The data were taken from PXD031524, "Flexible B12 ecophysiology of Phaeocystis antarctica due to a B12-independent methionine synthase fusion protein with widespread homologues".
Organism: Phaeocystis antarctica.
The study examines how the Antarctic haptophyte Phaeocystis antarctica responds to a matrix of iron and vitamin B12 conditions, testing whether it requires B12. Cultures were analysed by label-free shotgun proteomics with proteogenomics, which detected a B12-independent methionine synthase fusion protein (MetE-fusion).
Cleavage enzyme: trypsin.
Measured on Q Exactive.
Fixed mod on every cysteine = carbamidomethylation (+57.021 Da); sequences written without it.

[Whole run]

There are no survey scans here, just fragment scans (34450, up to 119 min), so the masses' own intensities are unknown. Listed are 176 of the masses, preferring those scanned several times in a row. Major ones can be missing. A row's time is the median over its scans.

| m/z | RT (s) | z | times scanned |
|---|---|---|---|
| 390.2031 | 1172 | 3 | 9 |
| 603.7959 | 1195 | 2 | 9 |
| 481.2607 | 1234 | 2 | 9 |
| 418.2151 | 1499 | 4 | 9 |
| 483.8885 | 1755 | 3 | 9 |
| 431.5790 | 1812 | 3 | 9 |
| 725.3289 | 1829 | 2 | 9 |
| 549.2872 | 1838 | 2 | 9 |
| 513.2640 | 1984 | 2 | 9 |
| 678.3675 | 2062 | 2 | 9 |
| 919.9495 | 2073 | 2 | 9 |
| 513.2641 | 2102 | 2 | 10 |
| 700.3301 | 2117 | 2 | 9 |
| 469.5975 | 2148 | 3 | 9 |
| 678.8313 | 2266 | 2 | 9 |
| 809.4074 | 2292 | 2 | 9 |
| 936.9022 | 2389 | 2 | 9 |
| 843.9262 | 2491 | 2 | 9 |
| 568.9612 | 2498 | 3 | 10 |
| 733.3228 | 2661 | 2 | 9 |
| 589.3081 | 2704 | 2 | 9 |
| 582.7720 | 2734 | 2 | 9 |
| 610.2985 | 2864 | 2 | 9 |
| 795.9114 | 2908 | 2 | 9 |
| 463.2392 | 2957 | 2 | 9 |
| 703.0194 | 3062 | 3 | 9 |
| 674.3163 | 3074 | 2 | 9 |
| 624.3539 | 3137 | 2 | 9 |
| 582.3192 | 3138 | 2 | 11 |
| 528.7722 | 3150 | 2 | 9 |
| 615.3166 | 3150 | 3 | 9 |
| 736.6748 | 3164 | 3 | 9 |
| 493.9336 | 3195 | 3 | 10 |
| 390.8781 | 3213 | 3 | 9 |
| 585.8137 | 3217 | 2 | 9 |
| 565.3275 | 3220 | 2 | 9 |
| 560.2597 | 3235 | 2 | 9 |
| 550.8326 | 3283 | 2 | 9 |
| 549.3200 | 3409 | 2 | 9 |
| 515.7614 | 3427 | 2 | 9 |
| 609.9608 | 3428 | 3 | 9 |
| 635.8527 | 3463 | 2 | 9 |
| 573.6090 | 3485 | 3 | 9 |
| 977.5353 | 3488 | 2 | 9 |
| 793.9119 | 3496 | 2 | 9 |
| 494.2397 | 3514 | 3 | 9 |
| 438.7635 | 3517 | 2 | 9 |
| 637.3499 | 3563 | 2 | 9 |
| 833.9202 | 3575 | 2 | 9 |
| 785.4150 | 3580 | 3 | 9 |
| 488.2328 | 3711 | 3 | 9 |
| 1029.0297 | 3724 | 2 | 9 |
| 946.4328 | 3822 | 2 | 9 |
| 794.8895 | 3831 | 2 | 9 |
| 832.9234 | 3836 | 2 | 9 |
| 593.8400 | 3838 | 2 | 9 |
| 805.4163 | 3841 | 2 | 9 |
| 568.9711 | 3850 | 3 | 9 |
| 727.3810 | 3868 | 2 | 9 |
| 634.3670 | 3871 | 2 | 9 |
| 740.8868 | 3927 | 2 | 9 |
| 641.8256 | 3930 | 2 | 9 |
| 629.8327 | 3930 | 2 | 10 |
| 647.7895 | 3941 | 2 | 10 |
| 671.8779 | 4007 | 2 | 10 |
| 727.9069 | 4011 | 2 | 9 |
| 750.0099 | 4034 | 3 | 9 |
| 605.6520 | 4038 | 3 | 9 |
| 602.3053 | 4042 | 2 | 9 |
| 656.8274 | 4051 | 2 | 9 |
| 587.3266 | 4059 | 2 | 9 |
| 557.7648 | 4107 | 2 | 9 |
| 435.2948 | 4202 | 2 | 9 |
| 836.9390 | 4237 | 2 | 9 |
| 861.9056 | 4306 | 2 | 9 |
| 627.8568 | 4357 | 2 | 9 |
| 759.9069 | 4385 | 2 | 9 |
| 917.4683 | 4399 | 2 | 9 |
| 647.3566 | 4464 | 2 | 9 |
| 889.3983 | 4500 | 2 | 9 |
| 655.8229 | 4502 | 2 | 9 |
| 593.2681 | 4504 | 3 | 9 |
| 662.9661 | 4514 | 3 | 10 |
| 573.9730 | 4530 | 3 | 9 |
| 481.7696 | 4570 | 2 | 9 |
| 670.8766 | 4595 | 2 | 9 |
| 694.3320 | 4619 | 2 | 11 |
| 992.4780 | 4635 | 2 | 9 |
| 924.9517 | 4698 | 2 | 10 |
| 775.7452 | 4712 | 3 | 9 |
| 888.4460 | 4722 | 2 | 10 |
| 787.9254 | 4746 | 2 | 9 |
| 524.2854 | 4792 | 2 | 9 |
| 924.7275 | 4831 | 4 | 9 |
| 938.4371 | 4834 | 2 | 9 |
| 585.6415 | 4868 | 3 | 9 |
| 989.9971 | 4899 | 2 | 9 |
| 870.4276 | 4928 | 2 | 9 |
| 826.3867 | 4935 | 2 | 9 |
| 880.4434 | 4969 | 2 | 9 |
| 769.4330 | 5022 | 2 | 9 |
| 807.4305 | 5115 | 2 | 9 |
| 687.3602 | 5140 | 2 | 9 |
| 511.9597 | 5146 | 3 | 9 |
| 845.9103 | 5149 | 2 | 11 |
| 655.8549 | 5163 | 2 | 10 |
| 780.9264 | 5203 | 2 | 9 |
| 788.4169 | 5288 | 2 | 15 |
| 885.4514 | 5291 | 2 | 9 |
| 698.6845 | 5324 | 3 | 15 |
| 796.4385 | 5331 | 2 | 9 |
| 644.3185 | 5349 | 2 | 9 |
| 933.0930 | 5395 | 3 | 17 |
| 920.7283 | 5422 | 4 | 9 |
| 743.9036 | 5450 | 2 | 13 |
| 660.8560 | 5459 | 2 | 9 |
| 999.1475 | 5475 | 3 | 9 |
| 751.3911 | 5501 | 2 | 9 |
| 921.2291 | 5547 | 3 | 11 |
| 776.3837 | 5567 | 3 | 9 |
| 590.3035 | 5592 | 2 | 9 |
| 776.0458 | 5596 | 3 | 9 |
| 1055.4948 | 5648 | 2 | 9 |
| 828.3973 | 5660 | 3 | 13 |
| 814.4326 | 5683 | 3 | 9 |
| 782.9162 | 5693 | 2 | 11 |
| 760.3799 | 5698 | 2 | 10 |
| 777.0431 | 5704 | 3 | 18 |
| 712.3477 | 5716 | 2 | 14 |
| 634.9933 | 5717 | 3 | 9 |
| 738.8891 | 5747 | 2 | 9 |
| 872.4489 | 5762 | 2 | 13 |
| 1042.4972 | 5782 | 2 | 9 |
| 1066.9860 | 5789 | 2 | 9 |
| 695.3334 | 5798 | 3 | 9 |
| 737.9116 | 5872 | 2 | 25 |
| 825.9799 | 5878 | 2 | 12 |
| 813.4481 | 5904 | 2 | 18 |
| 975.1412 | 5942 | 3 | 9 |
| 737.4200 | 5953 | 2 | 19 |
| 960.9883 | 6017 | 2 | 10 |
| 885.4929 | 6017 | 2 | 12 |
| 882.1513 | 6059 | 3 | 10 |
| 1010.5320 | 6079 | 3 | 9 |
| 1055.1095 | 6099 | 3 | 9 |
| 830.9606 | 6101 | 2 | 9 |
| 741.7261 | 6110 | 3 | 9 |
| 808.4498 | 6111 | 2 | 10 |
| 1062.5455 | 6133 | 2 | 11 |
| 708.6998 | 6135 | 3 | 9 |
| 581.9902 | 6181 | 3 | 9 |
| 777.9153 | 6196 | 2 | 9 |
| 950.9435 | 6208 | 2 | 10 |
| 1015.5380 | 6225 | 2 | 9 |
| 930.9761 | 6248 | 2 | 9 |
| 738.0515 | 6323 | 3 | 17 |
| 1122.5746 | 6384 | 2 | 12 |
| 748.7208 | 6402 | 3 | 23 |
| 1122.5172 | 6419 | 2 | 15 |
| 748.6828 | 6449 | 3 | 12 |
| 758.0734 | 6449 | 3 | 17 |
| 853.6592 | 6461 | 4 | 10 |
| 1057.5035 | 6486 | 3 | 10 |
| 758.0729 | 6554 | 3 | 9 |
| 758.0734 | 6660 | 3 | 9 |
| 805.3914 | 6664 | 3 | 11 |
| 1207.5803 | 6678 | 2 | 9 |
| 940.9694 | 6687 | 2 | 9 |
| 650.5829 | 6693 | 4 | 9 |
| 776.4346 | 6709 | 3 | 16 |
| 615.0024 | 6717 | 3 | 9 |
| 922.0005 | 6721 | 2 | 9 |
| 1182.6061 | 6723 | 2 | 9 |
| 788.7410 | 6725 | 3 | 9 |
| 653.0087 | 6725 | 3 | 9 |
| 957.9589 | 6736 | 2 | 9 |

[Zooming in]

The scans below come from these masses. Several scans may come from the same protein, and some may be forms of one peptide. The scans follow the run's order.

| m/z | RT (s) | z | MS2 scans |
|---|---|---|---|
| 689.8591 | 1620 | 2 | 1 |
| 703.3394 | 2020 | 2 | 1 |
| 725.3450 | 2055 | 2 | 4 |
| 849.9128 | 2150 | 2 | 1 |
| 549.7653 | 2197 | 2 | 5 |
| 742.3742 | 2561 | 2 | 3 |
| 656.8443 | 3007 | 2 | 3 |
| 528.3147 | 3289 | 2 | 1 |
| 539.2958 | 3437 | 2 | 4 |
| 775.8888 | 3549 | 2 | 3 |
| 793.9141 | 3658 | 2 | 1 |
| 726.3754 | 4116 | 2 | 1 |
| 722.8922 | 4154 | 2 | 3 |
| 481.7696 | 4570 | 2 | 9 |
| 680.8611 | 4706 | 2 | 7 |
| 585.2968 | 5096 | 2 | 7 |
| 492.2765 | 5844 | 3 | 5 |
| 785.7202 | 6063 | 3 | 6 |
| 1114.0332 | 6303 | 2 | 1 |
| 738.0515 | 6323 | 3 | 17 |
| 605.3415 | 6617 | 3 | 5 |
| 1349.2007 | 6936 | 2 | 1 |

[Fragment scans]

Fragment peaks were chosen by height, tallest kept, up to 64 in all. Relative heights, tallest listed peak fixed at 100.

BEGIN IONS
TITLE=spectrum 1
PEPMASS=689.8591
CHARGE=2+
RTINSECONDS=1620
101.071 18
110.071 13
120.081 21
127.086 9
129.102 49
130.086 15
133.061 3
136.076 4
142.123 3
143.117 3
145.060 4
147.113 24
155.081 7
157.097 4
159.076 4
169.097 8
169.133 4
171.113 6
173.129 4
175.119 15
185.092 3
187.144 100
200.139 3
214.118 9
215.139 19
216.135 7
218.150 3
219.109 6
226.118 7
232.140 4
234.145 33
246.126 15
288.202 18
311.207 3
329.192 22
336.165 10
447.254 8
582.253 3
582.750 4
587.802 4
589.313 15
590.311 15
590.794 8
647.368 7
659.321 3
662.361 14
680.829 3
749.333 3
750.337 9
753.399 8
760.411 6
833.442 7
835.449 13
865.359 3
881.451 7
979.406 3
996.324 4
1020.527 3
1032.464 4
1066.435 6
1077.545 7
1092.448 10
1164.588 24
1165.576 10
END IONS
Peak assignments: 147.113 y1 +K, 234.145 y2 +S, 447.254 y4 +NV, 647.368 y6 +SL, 835.449 y8 +ST, 1020.527 y10 +GQ, 1077.545 y11 +G, 1164.588 y12 +S, 215.139 b2 +TI, 129.102 y1-H2O, 130.086 y1-NH3, 216.135 y2-H2O, 187.144 a2, 101.071 imm(Q)
Candidate peptides:
1. TISGGQSTSLNVSK | 0.90
From: cGMP-dependent protein kinase (PANT1444_LOCUS8596, A0A7S0HLR9)

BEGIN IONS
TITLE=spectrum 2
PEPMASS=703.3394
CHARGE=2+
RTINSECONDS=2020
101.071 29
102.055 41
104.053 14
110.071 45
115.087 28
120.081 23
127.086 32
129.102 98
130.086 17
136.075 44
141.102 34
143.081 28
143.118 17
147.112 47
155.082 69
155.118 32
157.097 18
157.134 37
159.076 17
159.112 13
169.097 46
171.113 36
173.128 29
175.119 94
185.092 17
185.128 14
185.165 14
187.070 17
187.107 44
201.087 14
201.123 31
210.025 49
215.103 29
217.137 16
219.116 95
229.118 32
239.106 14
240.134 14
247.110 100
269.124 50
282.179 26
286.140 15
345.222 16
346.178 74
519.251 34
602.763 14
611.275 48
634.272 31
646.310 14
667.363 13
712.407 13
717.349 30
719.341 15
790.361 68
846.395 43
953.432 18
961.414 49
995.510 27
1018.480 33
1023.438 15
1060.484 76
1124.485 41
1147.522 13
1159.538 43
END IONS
Peak assignments: 175.119 y1 +R, 519.251 y4 +ETN, 634.272 y5 +D, 790.361 y7 +GV, 953.432 y8 +Y, 1124.485 y10 +GN, 611.275 y11^2 +P, 185.128 b2 +AL, 282.179 b3 +P, 602.763 y11-NH3^2, 157.134 a2, 269.124 int. PGN, 102.055 imm(E), 136.075 imm(Y)
Candidate peptides:
1. ALPGNYGVDETNR | 0.99
From: Uncharacterized protein (PANT1444_LOCUS21283, A0A7S0I5K1)

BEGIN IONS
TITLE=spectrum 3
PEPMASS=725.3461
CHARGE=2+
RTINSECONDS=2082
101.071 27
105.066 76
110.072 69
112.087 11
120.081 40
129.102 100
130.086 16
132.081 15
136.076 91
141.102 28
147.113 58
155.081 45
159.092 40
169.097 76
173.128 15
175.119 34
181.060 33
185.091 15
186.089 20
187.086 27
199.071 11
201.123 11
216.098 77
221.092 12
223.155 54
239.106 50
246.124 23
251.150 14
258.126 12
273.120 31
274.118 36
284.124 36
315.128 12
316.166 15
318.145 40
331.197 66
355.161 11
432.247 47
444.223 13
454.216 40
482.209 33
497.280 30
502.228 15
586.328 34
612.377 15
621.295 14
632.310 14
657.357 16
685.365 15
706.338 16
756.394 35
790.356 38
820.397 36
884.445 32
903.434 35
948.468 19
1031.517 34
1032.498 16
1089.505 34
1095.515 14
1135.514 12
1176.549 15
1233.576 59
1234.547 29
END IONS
Peak assignments: 147.113 y1 +K, 331.197 y3 +PS, 432.247 y4 +T, 790.356 y7 +NED, 903.434 y8 +I, 1089.505 y9 +W, 1176.549 y10 +S, 1233.576 y11 +G, 216.098 b2 +SQ, 273.120 b3 +G, 129.102 y1-H2O, 130.086 y1-NH3, 199.071 b2-NH3, 444.223 int. GSWI, 101.071 imm(Q), 159.092 imm(W)
Candidate peptides:
1. SQGSWINEDTPSK as its M+1 isotope | 0.90
From: Alkyl hydroperoxide reductase subunit C/ Thiol specific antioxidant domain-containing protein (PANT1444_LOCUS21085, A0A7S0I5C3)

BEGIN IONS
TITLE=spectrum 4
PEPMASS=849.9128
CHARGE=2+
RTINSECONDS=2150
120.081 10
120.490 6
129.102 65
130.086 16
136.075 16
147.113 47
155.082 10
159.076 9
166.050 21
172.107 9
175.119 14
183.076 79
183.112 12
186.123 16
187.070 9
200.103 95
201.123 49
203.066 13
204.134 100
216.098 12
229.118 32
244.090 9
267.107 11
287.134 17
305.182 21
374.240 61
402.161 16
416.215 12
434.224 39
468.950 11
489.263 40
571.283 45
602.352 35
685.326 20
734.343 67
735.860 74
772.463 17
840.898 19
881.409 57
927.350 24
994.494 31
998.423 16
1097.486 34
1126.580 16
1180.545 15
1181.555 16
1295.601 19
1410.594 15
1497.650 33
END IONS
Peak assignments: 147.113 y1 +K, 204.134 y2 +G, 374.240 y4 +GI, 489.263 y5 +D, 602.352 y6 +I, 772.463 y8 +AV, 1126.580 y11 +GCH, 685.326 y14^2 +GGE, 735.860 y15^2 +T, 229.118 b2 +EV, 927.350 b9, 1097.486 b11 +AV, 129.102 y1-H2O, 130.086 y1-NH3, 186.123 y2-H2O, 1295.601 y13-NH3, 201.123 a2, 840.898 prec-H2O^2, 159.076 int. TG, 187.070 int. GE, 216.098 int. TGG
Candidate peptides:
1. EVTGGEGCHAVIDGIGK | 0.99
From: Enoyl reductase (ER) domain-containing protein (PANT1444_LOCUS11994, A0A7S0EQV0)

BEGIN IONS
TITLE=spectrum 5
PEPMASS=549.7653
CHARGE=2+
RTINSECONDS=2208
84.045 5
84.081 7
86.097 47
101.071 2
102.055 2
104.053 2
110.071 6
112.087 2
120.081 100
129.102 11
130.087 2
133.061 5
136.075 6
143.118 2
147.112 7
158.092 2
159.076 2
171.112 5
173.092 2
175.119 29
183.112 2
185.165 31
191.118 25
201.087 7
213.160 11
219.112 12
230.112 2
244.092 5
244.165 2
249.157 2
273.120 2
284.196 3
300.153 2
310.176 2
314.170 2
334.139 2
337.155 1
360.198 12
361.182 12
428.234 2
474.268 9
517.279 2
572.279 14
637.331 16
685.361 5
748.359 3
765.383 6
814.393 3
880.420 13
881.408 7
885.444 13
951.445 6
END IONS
Peak assignments: 175.119 y1 +R, 361.182 y3 +AD, 474.268 y4 +I, 637.331 y5 +Y, 765.383 y6 +Q, 880.420 y7 +D, 951.445 y8 +A, 219.112 b2 +FA, 334.139 b3 +D, 158.092 y1-NH3, 273.120 y2-NH3, 748.359 y6-NH3, 191.118 a2, 244.092 int. DQ, 300.153 int. IAD, 84.045 imm(Q-NH3), 86.097 imm(L/I), 101.071 imm(Q), 112.087 imm(R-NH3), 120.081 imm(F), 136.075 imm(Y)
Candidate peptides:
1. FADQYIADR | 0.99
From: Clp protease ATP binding subunit (clpC, G9FI96)

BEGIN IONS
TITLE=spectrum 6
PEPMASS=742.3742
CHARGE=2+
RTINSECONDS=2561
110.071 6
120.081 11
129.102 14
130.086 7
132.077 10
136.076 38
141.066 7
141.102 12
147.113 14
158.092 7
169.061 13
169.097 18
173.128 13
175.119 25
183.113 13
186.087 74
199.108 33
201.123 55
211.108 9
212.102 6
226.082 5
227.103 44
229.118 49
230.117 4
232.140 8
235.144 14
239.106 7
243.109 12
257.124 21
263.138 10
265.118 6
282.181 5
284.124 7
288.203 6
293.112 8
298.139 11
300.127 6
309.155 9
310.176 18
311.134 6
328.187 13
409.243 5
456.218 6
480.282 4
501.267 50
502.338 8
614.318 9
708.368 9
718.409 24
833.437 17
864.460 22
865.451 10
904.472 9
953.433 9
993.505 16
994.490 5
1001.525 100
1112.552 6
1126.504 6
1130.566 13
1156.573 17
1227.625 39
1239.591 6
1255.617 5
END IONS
Peak assignments: 147.113 y1 +K, 310.176 y2 +Y, 409.243 y3 +V, 480.282 y4 +A, 708.368 y6 +NN, 864.460 y8 +GV, 993.505 y9 +E, 1156.573 y10 +Y, 1255.617 y11 +V, 229.118 b2 +EV, 328.187 b3 +V, 129.102 y1-H2O, 130.086 y1-NH3, 211.108 b2-H2O, 201.123 a2, 136.076 imm(Y)
Candidate peptides:
1. EVVYEGVNNAVYK | 0.99
From: GST C-terminal domain-containing protein (PANT1444_LOCUS7487, A0A7S0HKJ6)

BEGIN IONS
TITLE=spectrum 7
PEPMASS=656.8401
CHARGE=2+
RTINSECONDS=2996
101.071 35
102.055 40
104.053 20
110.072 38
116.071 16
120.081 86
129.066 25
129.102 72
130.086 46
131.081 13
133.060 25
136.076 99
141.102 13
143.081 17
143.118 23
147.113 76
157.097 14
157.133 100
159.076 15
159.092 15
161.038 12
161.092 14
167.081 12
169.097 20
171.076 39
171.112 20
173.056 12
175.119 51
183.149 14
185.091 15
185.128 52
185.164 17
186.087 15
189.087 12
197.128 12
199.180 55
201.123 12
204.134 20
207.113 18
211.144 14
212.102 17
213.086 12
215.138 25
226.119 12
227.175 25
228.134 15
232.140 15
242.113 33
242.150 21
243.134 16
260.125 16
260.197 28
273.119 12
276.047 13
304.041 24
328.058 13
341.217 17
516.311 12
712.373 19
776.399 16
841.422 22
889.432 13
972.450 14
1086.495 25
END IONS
Peak assignments: 175.119 y1 +R, 232.140 y2 +G, 712.373 y6, 841.422 y7 +E, 972.450 y8 +M, 1086.495 y9 +N, 227.175 b2 +LL, 341.217 b3 +N, 199.180 a2, 102.055 imm(E), 104.053 imm(M), 110.072 imm(H)
Candidate peptides:
1. LLNMEETLHGR | 0.99
From: Clp protease ATP binding subunit (clpC, G9FI96)

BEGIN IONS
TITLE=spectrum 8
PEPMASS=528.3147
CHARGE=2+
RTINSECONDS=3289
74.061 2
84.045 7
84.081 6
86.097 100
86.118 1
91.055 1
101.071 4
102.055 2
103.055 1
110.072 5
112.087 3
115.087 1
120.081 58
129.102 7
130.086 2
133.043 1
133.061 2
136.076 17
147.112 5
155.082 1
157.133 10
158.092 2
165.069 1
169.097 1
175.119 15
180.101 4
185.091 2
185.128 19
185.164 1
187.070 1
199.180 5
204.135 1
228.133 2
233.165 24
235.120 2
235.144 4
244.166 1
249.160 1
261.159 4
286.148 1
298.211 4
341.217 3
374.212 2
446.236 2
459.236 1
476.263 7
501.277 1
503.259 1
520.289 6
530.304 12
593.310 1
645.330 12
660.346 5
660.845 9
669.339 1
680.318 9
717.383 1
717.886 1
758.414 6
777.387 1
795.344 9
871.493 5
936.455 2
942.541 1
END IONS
Peak assignments: 175.119 y1 +R, 374.212 y3 +AQ, 530.304 y5 +GV, 645.330 y6 +D, 758.414 y7 +L, 871.493 y8 +L, 942.541 y9 +A, 185.128 b2 +IA, 298.211 b3 +L, 158.092 y1-NH3, 286.148 y2-NH3, 157.133 a2, 228.133 int. GVA, 84.045 imm(Q-NH3), 86.097 imm(L/I), 101.071 imm(Q), 112.087 imm(R-NH3)
Candidate peptides:
1. IALLDGVAQR | 0.99
From: ATP synthase CF1 delta subunit (atpD, G9FIC3)

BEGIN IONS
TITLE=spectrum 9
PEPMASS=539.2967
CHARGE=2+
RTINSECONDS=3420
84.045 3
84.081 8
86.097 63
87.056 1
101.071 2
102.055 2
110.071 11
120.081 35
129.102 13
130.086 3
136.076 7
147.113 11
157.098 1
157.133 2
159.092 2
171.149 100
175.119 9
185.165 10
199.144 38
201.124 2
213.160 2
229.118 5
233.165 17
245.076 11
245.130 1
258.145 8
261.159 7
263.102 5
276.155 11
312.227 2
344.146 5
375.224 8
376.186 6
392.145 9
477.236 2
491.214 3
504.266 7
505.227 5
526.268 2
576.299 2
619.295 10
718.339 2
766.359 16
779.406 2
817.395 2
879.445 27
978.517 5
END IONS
Peak assignments: 147.113 y1 +K, 276.155 y2 +E, 375.224 y3 +V, 504.266 y4 +E, 619.295 y5 +D, 766.359 y6 +F, 879.445 y7 +L, 978.517 y8 +V, 199.144 b2 +VV, 312.227 b3 +L, 129.102 y1-H2O, 130.086 y1-NH3, 258.145 y2-H2O, 171.149 a2, 185.165 int. VL-CO, 201.124 int. EV-CO, 213.160 int. VL, 229.118 int. EV, 233.165 int. LF-CO, 245.076 int. DE, 261.159 int. LF, 263.102 int. FD, 344.146 int. DEV, 376.186 int. LFD, 392.145 int. FDE, 491.214 int. FDEV, 505.227 int. LFDE, 84.045 imm(E-H2O), 84.081 imm(K-NH3), 86.097 imm(L/I), 102.055 imm(E), 120.081 imm(F)
Candidate peptides:
1. VVLFDEVEK | 0.99
From: Clp protease ATP binding subunit (clpC, G9FI96)

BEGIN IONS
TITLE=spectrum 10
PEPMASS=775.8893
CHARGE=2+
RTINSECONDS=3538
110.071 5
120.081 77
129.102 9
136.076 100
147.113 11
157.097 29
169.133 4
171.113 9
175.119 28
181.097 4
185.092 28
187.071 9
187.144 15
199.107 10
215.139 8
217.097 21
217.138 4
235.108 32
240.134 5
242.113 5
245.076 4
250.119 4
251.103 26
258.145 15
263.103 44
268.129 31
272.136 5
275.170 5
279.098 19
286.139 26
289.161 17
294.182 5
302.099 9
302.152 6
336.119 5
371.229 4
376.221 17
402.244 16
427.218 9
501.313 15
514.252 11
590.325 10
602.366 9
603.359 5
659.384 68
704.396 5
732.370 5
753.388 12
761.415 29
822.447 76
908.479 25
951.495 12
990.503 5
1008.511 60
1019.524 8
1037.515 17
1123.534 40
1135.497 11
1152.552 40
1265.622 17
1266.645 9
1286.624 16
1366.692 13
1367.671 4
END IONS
Peak assignments: 147.113 y1 +K, 275.170 y2 +Q, 376.221 y3 +T, 704.396 y6 +TNL, 761.415 y7 +G, 908.479 y8 +F, 1037.515 y9 +E, 1152.552 y10 +D, 1265.622 y11 +L, 1366.692 y12 +T, 732.370 y13^2 +P, 185.092 b2 +SP, 286.139 b3 +T, 514.252 b5 +LD, 129.102 y1-H2O, 1019.524 y9-H2O, 268.129 b3-H2O, 157.097 a2, 258.145 a3, 427.218 int. PTLD, 120.081 imm(F)
Candidate peptides:
1. SPTLDEFGTNLTQK | 0.99
From: Clp protease ATP binding subunit (clpC, G9FI96)

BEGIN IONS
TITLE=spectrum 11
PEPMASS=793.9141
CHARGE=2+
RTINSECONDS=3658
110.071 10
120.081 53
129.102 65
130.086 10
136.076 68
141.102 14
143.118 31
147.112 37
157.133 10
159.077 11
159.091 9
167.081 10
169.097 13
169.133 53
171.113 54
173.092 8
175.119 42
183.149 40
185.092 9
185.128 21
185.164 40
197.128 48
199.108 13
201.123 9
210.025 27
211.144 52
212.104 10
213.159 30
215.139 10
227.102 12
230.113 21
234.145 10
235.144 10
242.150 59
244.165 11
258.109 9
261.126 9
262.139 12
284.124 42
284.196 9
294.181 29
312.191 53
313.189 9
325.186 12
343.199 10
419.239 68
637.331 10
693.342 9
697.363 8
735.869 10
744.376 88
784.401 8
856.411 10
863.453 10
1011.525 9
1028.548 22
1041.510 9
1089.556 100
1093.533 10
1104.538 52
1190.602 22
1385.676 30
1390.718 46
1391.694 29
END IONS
Peak assignments: 147.112 y1 +K, 234.145 y2 +S, 863.453 y8, 1089.556 y10 +PE, 1190.602 y11 +T, 284.124 b3 +DAP, 129.102 y1-H2O, 130.086 y1-NH3, 159.077 a2
Candidate peptides:
1. DAPLTPETCAALLSK | 0.90
From: PCI domain-containing protein (PANT1444_LOCUS14966, A0A7S0HSW3)

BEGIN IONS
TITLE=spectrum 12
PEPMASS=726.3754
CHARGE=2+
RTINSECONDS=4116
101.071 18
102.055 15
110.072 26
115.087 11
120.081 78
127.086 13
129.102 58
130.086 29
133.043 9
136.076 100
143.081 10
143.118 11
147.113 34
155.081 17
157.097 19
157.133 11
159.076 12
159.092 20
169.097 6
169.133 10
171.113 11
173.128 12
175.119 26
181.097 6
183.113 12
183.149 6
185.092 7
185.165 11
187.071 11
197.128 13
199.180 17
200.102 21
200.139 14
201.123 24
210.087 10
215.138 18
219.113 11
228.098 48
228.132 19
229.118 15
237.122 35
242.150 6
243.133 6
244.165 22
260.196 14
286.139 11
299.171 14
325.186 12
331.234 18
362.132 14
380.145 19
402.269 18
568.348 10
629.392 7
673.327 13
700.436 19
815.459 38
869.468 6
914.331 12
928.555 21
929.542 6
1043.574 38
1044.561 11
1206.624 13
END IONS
Peak assignments: 147.113 y1 +K, 260.196 y2 +L, 331.234 y3 +A, 402.269 y4 +A, 629.392 y6 +NL, 700.436 y7 +A, 815.459 y8 +D, 928.555 y9 +L, 1043.574 y10 +D, 1206.624 y11 +Y, 129.102 y1-H2O, 130.086 y1-NH3, 228.098 b3-H2O, 299.171 int. ANL, 362.132 int. TYD-H2O, 380.145 int. TYD, 136.076 imm(Y)
Candidate peptides:
1. GSTYDLDANLAALK | 0.99
From: PCI domain-containing protein (PANT1444_LOCUS14966, A0A7S0HSW3)

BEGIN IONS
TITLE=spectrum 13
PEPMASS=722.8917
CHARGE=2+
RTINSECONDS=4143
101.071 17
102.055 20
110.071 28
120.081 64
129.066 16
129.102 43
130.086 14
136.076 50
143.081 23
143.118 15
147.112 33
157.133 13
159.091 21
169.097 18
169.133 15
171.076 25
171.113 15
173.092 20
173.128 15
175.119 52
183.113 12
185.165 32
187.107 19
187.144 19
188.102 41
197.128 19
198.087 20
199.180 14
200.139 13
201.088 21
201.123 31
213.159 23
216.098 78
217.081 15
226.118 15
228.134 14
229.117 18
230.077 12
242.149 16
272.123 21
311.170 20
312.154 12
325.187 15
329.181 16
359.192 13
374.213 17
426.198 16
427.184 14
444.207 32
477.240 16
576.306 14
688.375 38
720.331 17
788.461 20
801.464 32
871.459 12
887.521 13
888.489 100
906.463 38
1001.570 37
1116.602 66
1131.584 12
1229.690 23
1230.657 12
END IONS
Peak assignments: 175.119 y1 +R, 374.213 y3 +AQ, 688.375 y6 +NSL, 801.464 y7 +I, 888.489 y8 +S, 1001.570 y9 +I, 1116.602 y10 +D, 1229.690 y11 +L, 216.098 b2 +NT, 329.181 b3 +L, 444.207 b4 +D, 871.459 b8, 198.087 b2-H2O, 311.170 b3-H2O, 312.154 b3-NH3, 426.198 b4-H2O, 427.184 b4-NH3, 188.102 a2, 101.071 imm(Q)
Candidate peptides:
1. NTLDISINSLAQR | 0.99
From: Enoyl reductase (ER) domain-containing protein (PANT1444_LOCUS11994, A0A7S0EQV0)

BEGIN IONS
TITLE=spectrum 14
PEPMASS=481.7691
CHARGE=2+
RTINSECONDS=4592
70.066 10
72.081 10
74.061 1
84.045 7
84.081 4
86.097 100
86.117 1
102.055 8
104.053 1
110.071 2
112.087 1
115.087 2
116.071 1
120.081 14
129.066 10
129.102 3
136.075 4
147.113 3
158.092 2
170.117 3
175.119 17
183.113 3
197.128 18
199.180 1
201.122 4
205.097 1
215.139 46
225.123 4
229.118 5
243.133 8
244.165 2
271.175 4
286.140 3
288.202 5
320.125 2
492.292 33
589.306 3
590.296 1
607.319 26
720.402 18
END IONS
Peak assignments: -
Candidate peptides: no reliable match

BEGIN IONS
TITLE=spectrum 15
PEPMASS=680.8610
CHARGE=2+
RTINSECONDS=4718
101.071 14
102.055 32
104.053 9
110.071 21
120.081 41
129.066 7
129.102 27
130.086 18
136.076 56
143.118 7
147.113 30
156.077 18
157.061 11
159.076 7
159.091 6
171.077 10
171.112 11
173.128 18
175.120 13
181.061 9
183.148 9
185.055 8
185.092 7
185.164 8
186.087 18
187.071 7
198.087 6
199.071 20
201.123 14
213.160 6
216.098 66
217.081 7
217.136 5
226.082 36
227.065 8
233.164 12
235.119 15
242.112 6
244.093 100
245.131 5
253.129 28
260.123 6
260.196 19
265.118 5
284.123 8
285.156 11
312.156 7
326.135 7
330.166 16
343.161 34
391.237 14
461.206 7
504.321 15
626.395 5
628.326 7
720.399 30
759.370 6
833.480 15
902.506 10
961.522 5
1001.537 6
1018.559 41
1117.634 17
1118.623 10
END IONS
Peak assignments: 147.113 y1 +K, 260.196 y2 +L, 391.237 y3 +M, 504.321 y4 +L, 720.399 y6 +SE, 833.480 y7 +I, 1018.559 y9 +GQ, 1117.634 y10 +V, 244.093 b2 +NE, 343.161 b3 +V, 129.102 y1-H2O, 130.086 y1-NH3, 1001.537 y9-NH3, 226.082 b2-H2O, 227.065 b2-NH3, 326.135 b3-NH3, 216.098 a2, 173.128 int. IS-CO, 186.087 int. GQ, 199.071 int. SE-H2O, 201.123 int. IS, 217.081 int. SE, 217.136 int. LM-CO, 245.131 int. LM, 285.156 int. VGQ, 312.156 int. ISE-H2O, 330.166 int. ISE, 461.206 int. SELM, 101.071 imm(Q), 102.055 imm(E), 104.053 imm(M)
Candidate peptides:
1. NEVGQISELMLK | 0.99
From: Clp protease ATP binding subunit (clpC, G9FI96)

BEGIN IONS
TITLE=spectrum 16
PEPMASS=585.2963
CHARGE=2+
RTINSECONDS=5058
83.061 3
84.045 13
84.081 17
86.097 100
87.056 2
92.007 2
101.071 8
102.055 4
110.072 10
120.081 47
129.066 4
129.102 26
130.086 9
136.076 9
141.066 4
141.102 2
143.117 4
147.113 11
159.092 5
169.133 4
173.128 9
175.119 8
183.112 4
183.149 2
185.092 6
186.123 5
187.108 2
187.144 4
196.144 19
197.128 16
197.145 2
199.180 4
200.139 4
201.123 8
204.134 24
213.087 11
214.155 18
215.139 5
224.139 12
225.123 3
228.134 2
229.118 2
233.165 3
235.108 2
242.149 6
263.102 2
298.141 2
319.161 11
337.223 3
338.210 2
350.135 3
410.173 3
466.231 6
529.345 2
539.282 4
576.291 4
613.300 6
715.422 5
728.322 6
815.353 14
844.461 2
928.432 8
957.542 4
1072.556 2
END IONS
Peak assignments: 147.113 y1 +K, 204.134 y2 +G, 319.161 y3 +D, 466.231 y4 +F, 613.300 y5 +F, 728.322 y6 +D, 815.353 y7 +S, 928.432 y8 +L, 242.149 b2 +QL, 129.102 y1-H2O, 130.086 y1-NH3, 186.123 y2-H2O, 187.108 y2-NH3, 224.139 b2-H2O, 225.123 b2-NH3, 337.223 b3-H2O, 338.210 b3-NH3, 539.282 b5-H2O, 101.071 a1, 214.155 a2, 576.291 prec-H2O^2, 173.128 int. LS-CO, 183.112 int. LS-H2O, 201.123 int. LS, 235.108 int. DF-CO, 263.102 int. DF, 350.135 int. SDF, 410.173 int. DFF, 84.045 imm(Q-NH3), 84.081 imm(K-NH3), 86.097 imm(L/I), 120.081 imm(F)
Candidate peptides:
1. QLLSDFFDGK | 0.99
From: Heat shock protein 70 (PANT1444_LOCUS8562, A0A7S0EIJ5)

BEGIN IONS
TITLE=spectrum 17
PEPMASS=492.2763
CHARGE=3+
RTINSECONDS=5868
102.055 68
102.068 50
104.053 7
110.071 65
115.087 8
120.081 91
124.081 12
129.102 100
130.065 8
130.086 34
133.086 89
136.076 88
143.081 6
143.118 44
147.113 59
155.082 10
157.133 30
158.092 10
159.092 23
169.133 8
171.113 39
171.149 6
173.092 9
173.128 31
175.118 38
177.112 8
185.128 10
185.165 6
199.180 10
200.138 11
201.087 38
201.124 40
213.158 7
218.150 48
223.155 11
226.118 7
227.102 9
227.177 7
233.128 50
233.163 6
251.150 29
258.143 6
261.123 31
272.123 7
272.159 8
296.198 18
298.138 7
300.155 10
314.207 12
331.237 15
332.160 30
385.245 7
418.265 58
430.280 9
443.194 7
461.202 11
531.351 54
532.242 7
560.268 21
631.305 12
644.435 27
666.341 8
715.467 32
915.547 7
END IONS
Peak assignments: 147.113 y1 +K, 218.150 y2 +A, 331.237 y3 +L, 418.265 y4 +S, 531.351 y5 +L, 644.435 y6 +L, 715.467 y7 +A, 915.547 y9 +AE, 171.113 b2 +VA, 300.155 b3 +E, 560.268 b5 +PY, 631.305 b6 +A, 129.102 y1-H2O, 130.086 y1-NH3, 200.138 y2-H2O, 201.124 y2-NH3, 314.207 y3-NH3, 143.118 a2, 272.159 a3, 272.123 int. AEA, 298.138 int. AEP, 332.160 int. PYA, 385.245 int. ALLS, 461.202 int. AEPY, 532.242 int. PYAEA, 102.055 imm(E), 136.076 imm(Y)
Candidate peptides:
1. VAEPYAEALLSLAK | 0.99
From: ATP synthase CF1 delta subunit (atpD, G9FIC3)

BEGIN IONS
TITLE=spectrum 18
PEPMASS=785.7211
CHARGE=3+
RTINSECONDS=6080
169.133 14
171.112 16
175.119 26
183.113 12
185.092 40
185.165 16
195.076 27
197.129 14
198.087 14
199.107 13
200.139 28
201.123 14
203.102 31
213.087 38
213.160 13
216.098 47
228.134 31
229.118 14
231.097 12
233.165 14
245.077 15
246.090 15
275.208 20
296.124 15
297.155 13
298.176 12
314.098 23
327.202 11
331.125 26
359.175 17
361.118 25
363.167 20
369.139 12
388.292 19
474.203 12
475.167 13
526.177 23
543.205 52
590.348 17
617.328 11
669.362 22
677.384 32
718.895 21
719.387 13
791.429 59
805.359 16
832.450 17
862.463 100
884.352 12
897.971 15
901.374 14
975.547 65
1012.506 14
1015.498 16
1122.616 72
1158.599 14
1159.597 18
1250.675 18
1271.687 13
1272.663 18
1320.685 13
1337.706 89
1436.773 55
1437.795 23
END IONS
Peak assignments: 275.208 y2 +KK, 388.292 y3 +L, 590.348 y5 +SD, 677.384 y6 +S, 791.429 y7 +N, 862.463 y8 +A, 975.547 y9 +L, 1122.616 y10 +F, 1250.675 y11 +Q, 1337.706 y12 +S, 669.362 y12^2, 1436.773 y13 +V, 718.895 y13^2, 832.450 y15^2 +NI, 897.971 y16^2 +M, 1012.506 y18^2 +ND, 231.097 b2 +ET, 617.328 y11-NH3^2, 1320.685 y12-NH3, 213.087 b2-H2O, 543.205 b5-H2O, 901.374 b8-H2O, 203.102 a2, 185.165 int. IV-CO, 198.087 int. TN-H2O, 200.139 int. NI-CO, 201.123 int. DL-CO, 213.160 int. IV, 216.098 int. TN, 228.134 int. NI, 229.118 int. DL, 246.090 int. MN, 327.202 int. NIV, 331.125 int. TND, 359.175 int. MNI, 361.118 int. NDM, 363.167 int. SQF, 474.203 int. DMNI
Candidate peptides:
1. ETTNDMNIVSQFLANSSDLKK | 0.99
From: ATP synthase CF1 delta subunit (atpD, G9FIC3)

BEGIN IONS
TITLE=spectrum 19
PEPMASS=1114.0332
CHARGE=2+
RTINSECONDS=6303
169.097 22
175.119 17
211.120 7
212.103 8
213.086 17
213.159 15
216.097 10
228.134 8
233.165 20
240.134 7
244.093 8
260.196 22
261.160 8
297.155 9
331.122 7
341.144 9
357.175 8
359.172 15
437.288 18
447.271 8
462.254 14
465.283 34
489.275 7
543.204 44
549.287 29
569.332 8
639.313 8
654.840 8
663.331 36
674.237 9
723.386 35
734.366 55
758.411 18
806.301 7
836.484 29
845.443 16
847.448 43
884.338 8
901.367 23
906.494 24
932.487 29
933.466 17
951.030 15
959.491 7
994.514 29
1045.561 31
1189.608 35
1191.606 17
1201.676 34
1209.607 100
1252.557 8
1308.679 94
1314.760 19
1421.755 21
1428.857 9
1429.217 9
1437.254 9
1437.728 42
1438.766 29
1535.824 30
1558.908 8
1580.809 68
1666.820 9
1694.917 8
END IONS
Compared with scan 18, the neutral mass is about 128.09 Da lighter. Moved by the same mass: that scan's y3 to 260.196 (y2 here), y5 to 462.254 (y4 here), y6 to 549.287 (y5 here), y7 to 663.331 (y6 here), y8 to 734.366 (y7 here).
Peak assignments: 260.196 y2 +LK, 462.254 y4 +SD, 549.287 y5 +S, 663.331 y6 +N, 734.366 y7 +A, 847.448 y8 +L, 994.514 y9 +F, 1209.607 y11 +SQ, 1308.679 y12 +V, 654.840 y12^2, 1421.755 y13 +I, 1666.820 y15 +MN, 806.301 b7, 1191.606 y11-H2O, 213.086 b2-H2O, 543.204 b5-H2O, 674.237 b6-H2O, 901.367 b8-H2O, 213.159 int. IV, 216.097 int. TN, 228.134 int. NI, 233.165 int. FL-CO, 261.160 int. FL, 331.122 int. TND, 359.172 int. MNI
Candidate peptides:
1. ETTNDMNIVSQFLANSSDLK | 0.99
From: ATP synthase CF1 delta subunit (atpD, G9FIC3)

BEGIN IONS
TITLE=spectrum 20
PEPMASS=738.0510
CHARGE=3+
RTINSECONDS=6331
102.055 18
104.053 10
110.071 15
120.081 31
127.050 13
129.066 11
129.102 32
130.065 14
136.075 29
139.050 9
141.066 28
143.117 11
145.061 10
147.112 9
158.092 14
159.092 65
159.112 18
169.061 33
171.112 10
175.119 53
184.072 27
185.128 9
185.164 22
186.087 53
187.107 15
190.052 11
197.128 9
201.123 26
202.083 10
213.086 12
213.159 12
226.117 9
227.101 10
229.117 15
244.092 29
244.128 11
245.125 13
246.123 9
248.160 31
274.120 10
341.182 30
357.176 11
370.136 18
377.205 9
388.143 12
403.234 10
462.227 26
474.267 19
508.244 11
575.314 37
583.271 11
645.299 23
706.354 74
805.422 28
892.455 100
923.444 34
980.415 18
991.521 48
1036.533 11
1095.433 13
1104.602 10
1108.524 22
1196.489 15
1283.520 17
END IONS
Peak assignments: -
Candidate peptides: no confident match

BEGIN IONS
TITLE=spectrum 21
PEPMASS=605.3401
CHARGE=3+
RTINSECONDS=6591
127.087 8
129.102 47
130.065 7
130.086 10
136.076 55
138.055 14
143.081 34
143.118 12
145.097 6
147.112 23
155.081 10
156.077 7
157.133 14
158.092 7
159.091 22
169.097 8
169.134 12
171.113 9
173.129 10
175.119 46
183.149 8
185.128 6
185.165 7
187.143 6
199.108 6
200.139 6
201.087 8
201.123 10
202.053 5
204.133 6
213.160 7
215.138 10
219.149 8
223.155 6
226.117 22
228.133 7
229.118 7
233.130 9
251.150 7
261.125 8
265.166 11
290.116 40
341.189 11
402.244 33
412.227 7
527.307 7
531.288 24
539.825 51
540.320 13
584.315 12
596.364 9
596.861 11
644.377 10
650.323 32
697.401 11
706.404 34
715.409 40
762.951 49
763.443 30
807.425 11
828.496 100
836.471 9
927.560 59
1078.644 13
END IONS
Peak assignments: -
Candidate peptides: no confident match

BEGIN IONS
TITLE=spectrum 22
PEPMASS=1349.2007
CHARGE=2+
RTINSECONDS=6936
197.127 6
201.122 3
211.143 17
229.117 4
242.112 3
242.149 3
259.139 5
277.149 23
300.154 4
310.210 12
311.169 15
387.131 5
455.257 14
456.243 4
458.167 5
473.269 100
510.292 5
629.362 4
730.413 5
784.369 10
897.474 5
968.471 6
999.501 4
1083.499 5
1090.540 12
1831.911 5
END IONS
Peak assignments: 473.269 y4, 629.362 y6 +GV, 730.413 y7 +T, 1090.540 y10 +SSW, 229.117 b2 +VE, 300.154 b3 +A, 510.292 b5 +PI, 1083.499 b10, 455.257 y4-H2O, 456.243 y4-NH3, 201.122 a2, 211.143 int. PI, 242.149 int. QI, 310.210 int. PIV
Candidate peptides:
1. VEAPIVTEEDIAQIVSSWTGVP[Oxidation]VNK | 0.25
From: Clp protease ATP binding subunit (clpC, G9FI96), if the peptide is right

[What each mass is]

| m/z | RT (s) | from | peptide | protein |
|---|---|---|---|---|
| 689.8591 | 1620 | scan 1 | TISGGQSTSLNVSK | cGMP-dependent protein kinase (A0A7S0HLR9) |
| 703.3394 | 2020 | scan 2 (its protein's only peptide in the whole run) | ALPGNYGVDETNR | Uncharacterized protein (A0A7S0I5K1) (rests on one peptide) |
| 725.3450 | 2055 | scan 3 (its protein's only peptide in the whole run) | SQGSWINEDTPSK as its M+1 isotope | Alkyl hydroperoxide reductase subunit C/ Thiol specific antioxidant domain-containing protein (A0A7S0I5C3) (rests on one peptide) |
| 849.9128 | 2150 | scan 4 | EVTGGEGCHAVIDGIGK | Enoyl reductase (ER) domain-containing protein (A0A7S0EQV0) |
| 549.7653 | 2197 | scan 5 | FADQYIADR | clpC |
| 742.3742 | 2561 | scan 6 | EVVYEGVNNAVYK | GST C-terminal domain-containing protein (A0A7S0HKJ6) |
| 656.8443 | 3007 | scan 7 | LLNMEETLHGR | clpC |
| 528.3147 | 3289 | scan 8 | IALLDGVAQR | atpD |
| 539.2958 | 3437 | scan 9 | VVLFDEVEK | clpC |
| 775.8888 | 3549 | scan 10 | SPTLDEFGTNLTQK | clpC |
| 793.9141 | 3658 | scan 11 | DAPLTPETCAALLSK | PCI domain-containing protein (A0A7S0HSW3) |
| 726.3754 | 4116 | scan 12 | GSTYDLDANLAALK | PCI domain-containing protein (A0A7S0HSW3) |
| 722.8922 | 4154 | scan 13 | NTLDISINSLAQR | Enoyl reductase (ER) domain-containing protein (A0A7S0EQV0) |
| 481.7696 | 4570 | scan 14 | unknown | - |
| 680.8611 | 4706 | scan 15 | NEVGQISELMLK | clpC |
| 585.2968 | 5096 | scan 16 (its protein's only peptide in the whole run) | QLLSDFFDGK | Heat shock protein 70 (A0A7S0EIJ5) (rests on one peptide) |
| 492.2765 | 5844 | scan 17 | VAEPYAEALLSLAK | atpD |
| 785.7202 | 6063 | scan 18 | ETTNDMNIVSQFLANSSDLKK | atpD |
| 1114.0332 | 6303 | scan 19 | ETTNDMNIVSQFLANSSDLK | atpD |
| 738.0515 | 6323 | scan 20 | unknown | - |
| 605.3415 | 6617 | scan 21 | unknown | - |
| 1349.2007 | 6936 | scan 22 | VEAPIVTEEDIAQIVSSWTGVP[Oxidation]VNK (only a guess) | clpC, if the peptide is right |

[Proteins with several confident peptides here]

- Scans 4 and 13: 2 peptides of Enoyl reductase (ER) domain-containing protein (PANT1444_LOCUS11994, A0A7S0EQV0). These scans cover residues 176-205 of its 297 residues.
- Scans 5, 7, 9, 10 and 15: 5 peptides of Clp protease ATP binding subunit (clpC, G9FI96). These scans cover residues 159-172, 376-384, 505-515, 619-627 and 726-737 of its 830 residues. Scan 22 may belong here too.
- Scans 8, 17, 18 and 19: 4 peptides of ATP synthase CF1 delta subunit (atpD, G9FIC3). These scans cover residues 8-21, 28-48 and 89-98 of its 183 residues.
- Scans 11 and 12: 2 peptides of PCI domain-containing protein (PANT1444_LOCUS14966, A0A7S0HSW3). These scans cover residues 15-29 and 50-63 of its 231 residues.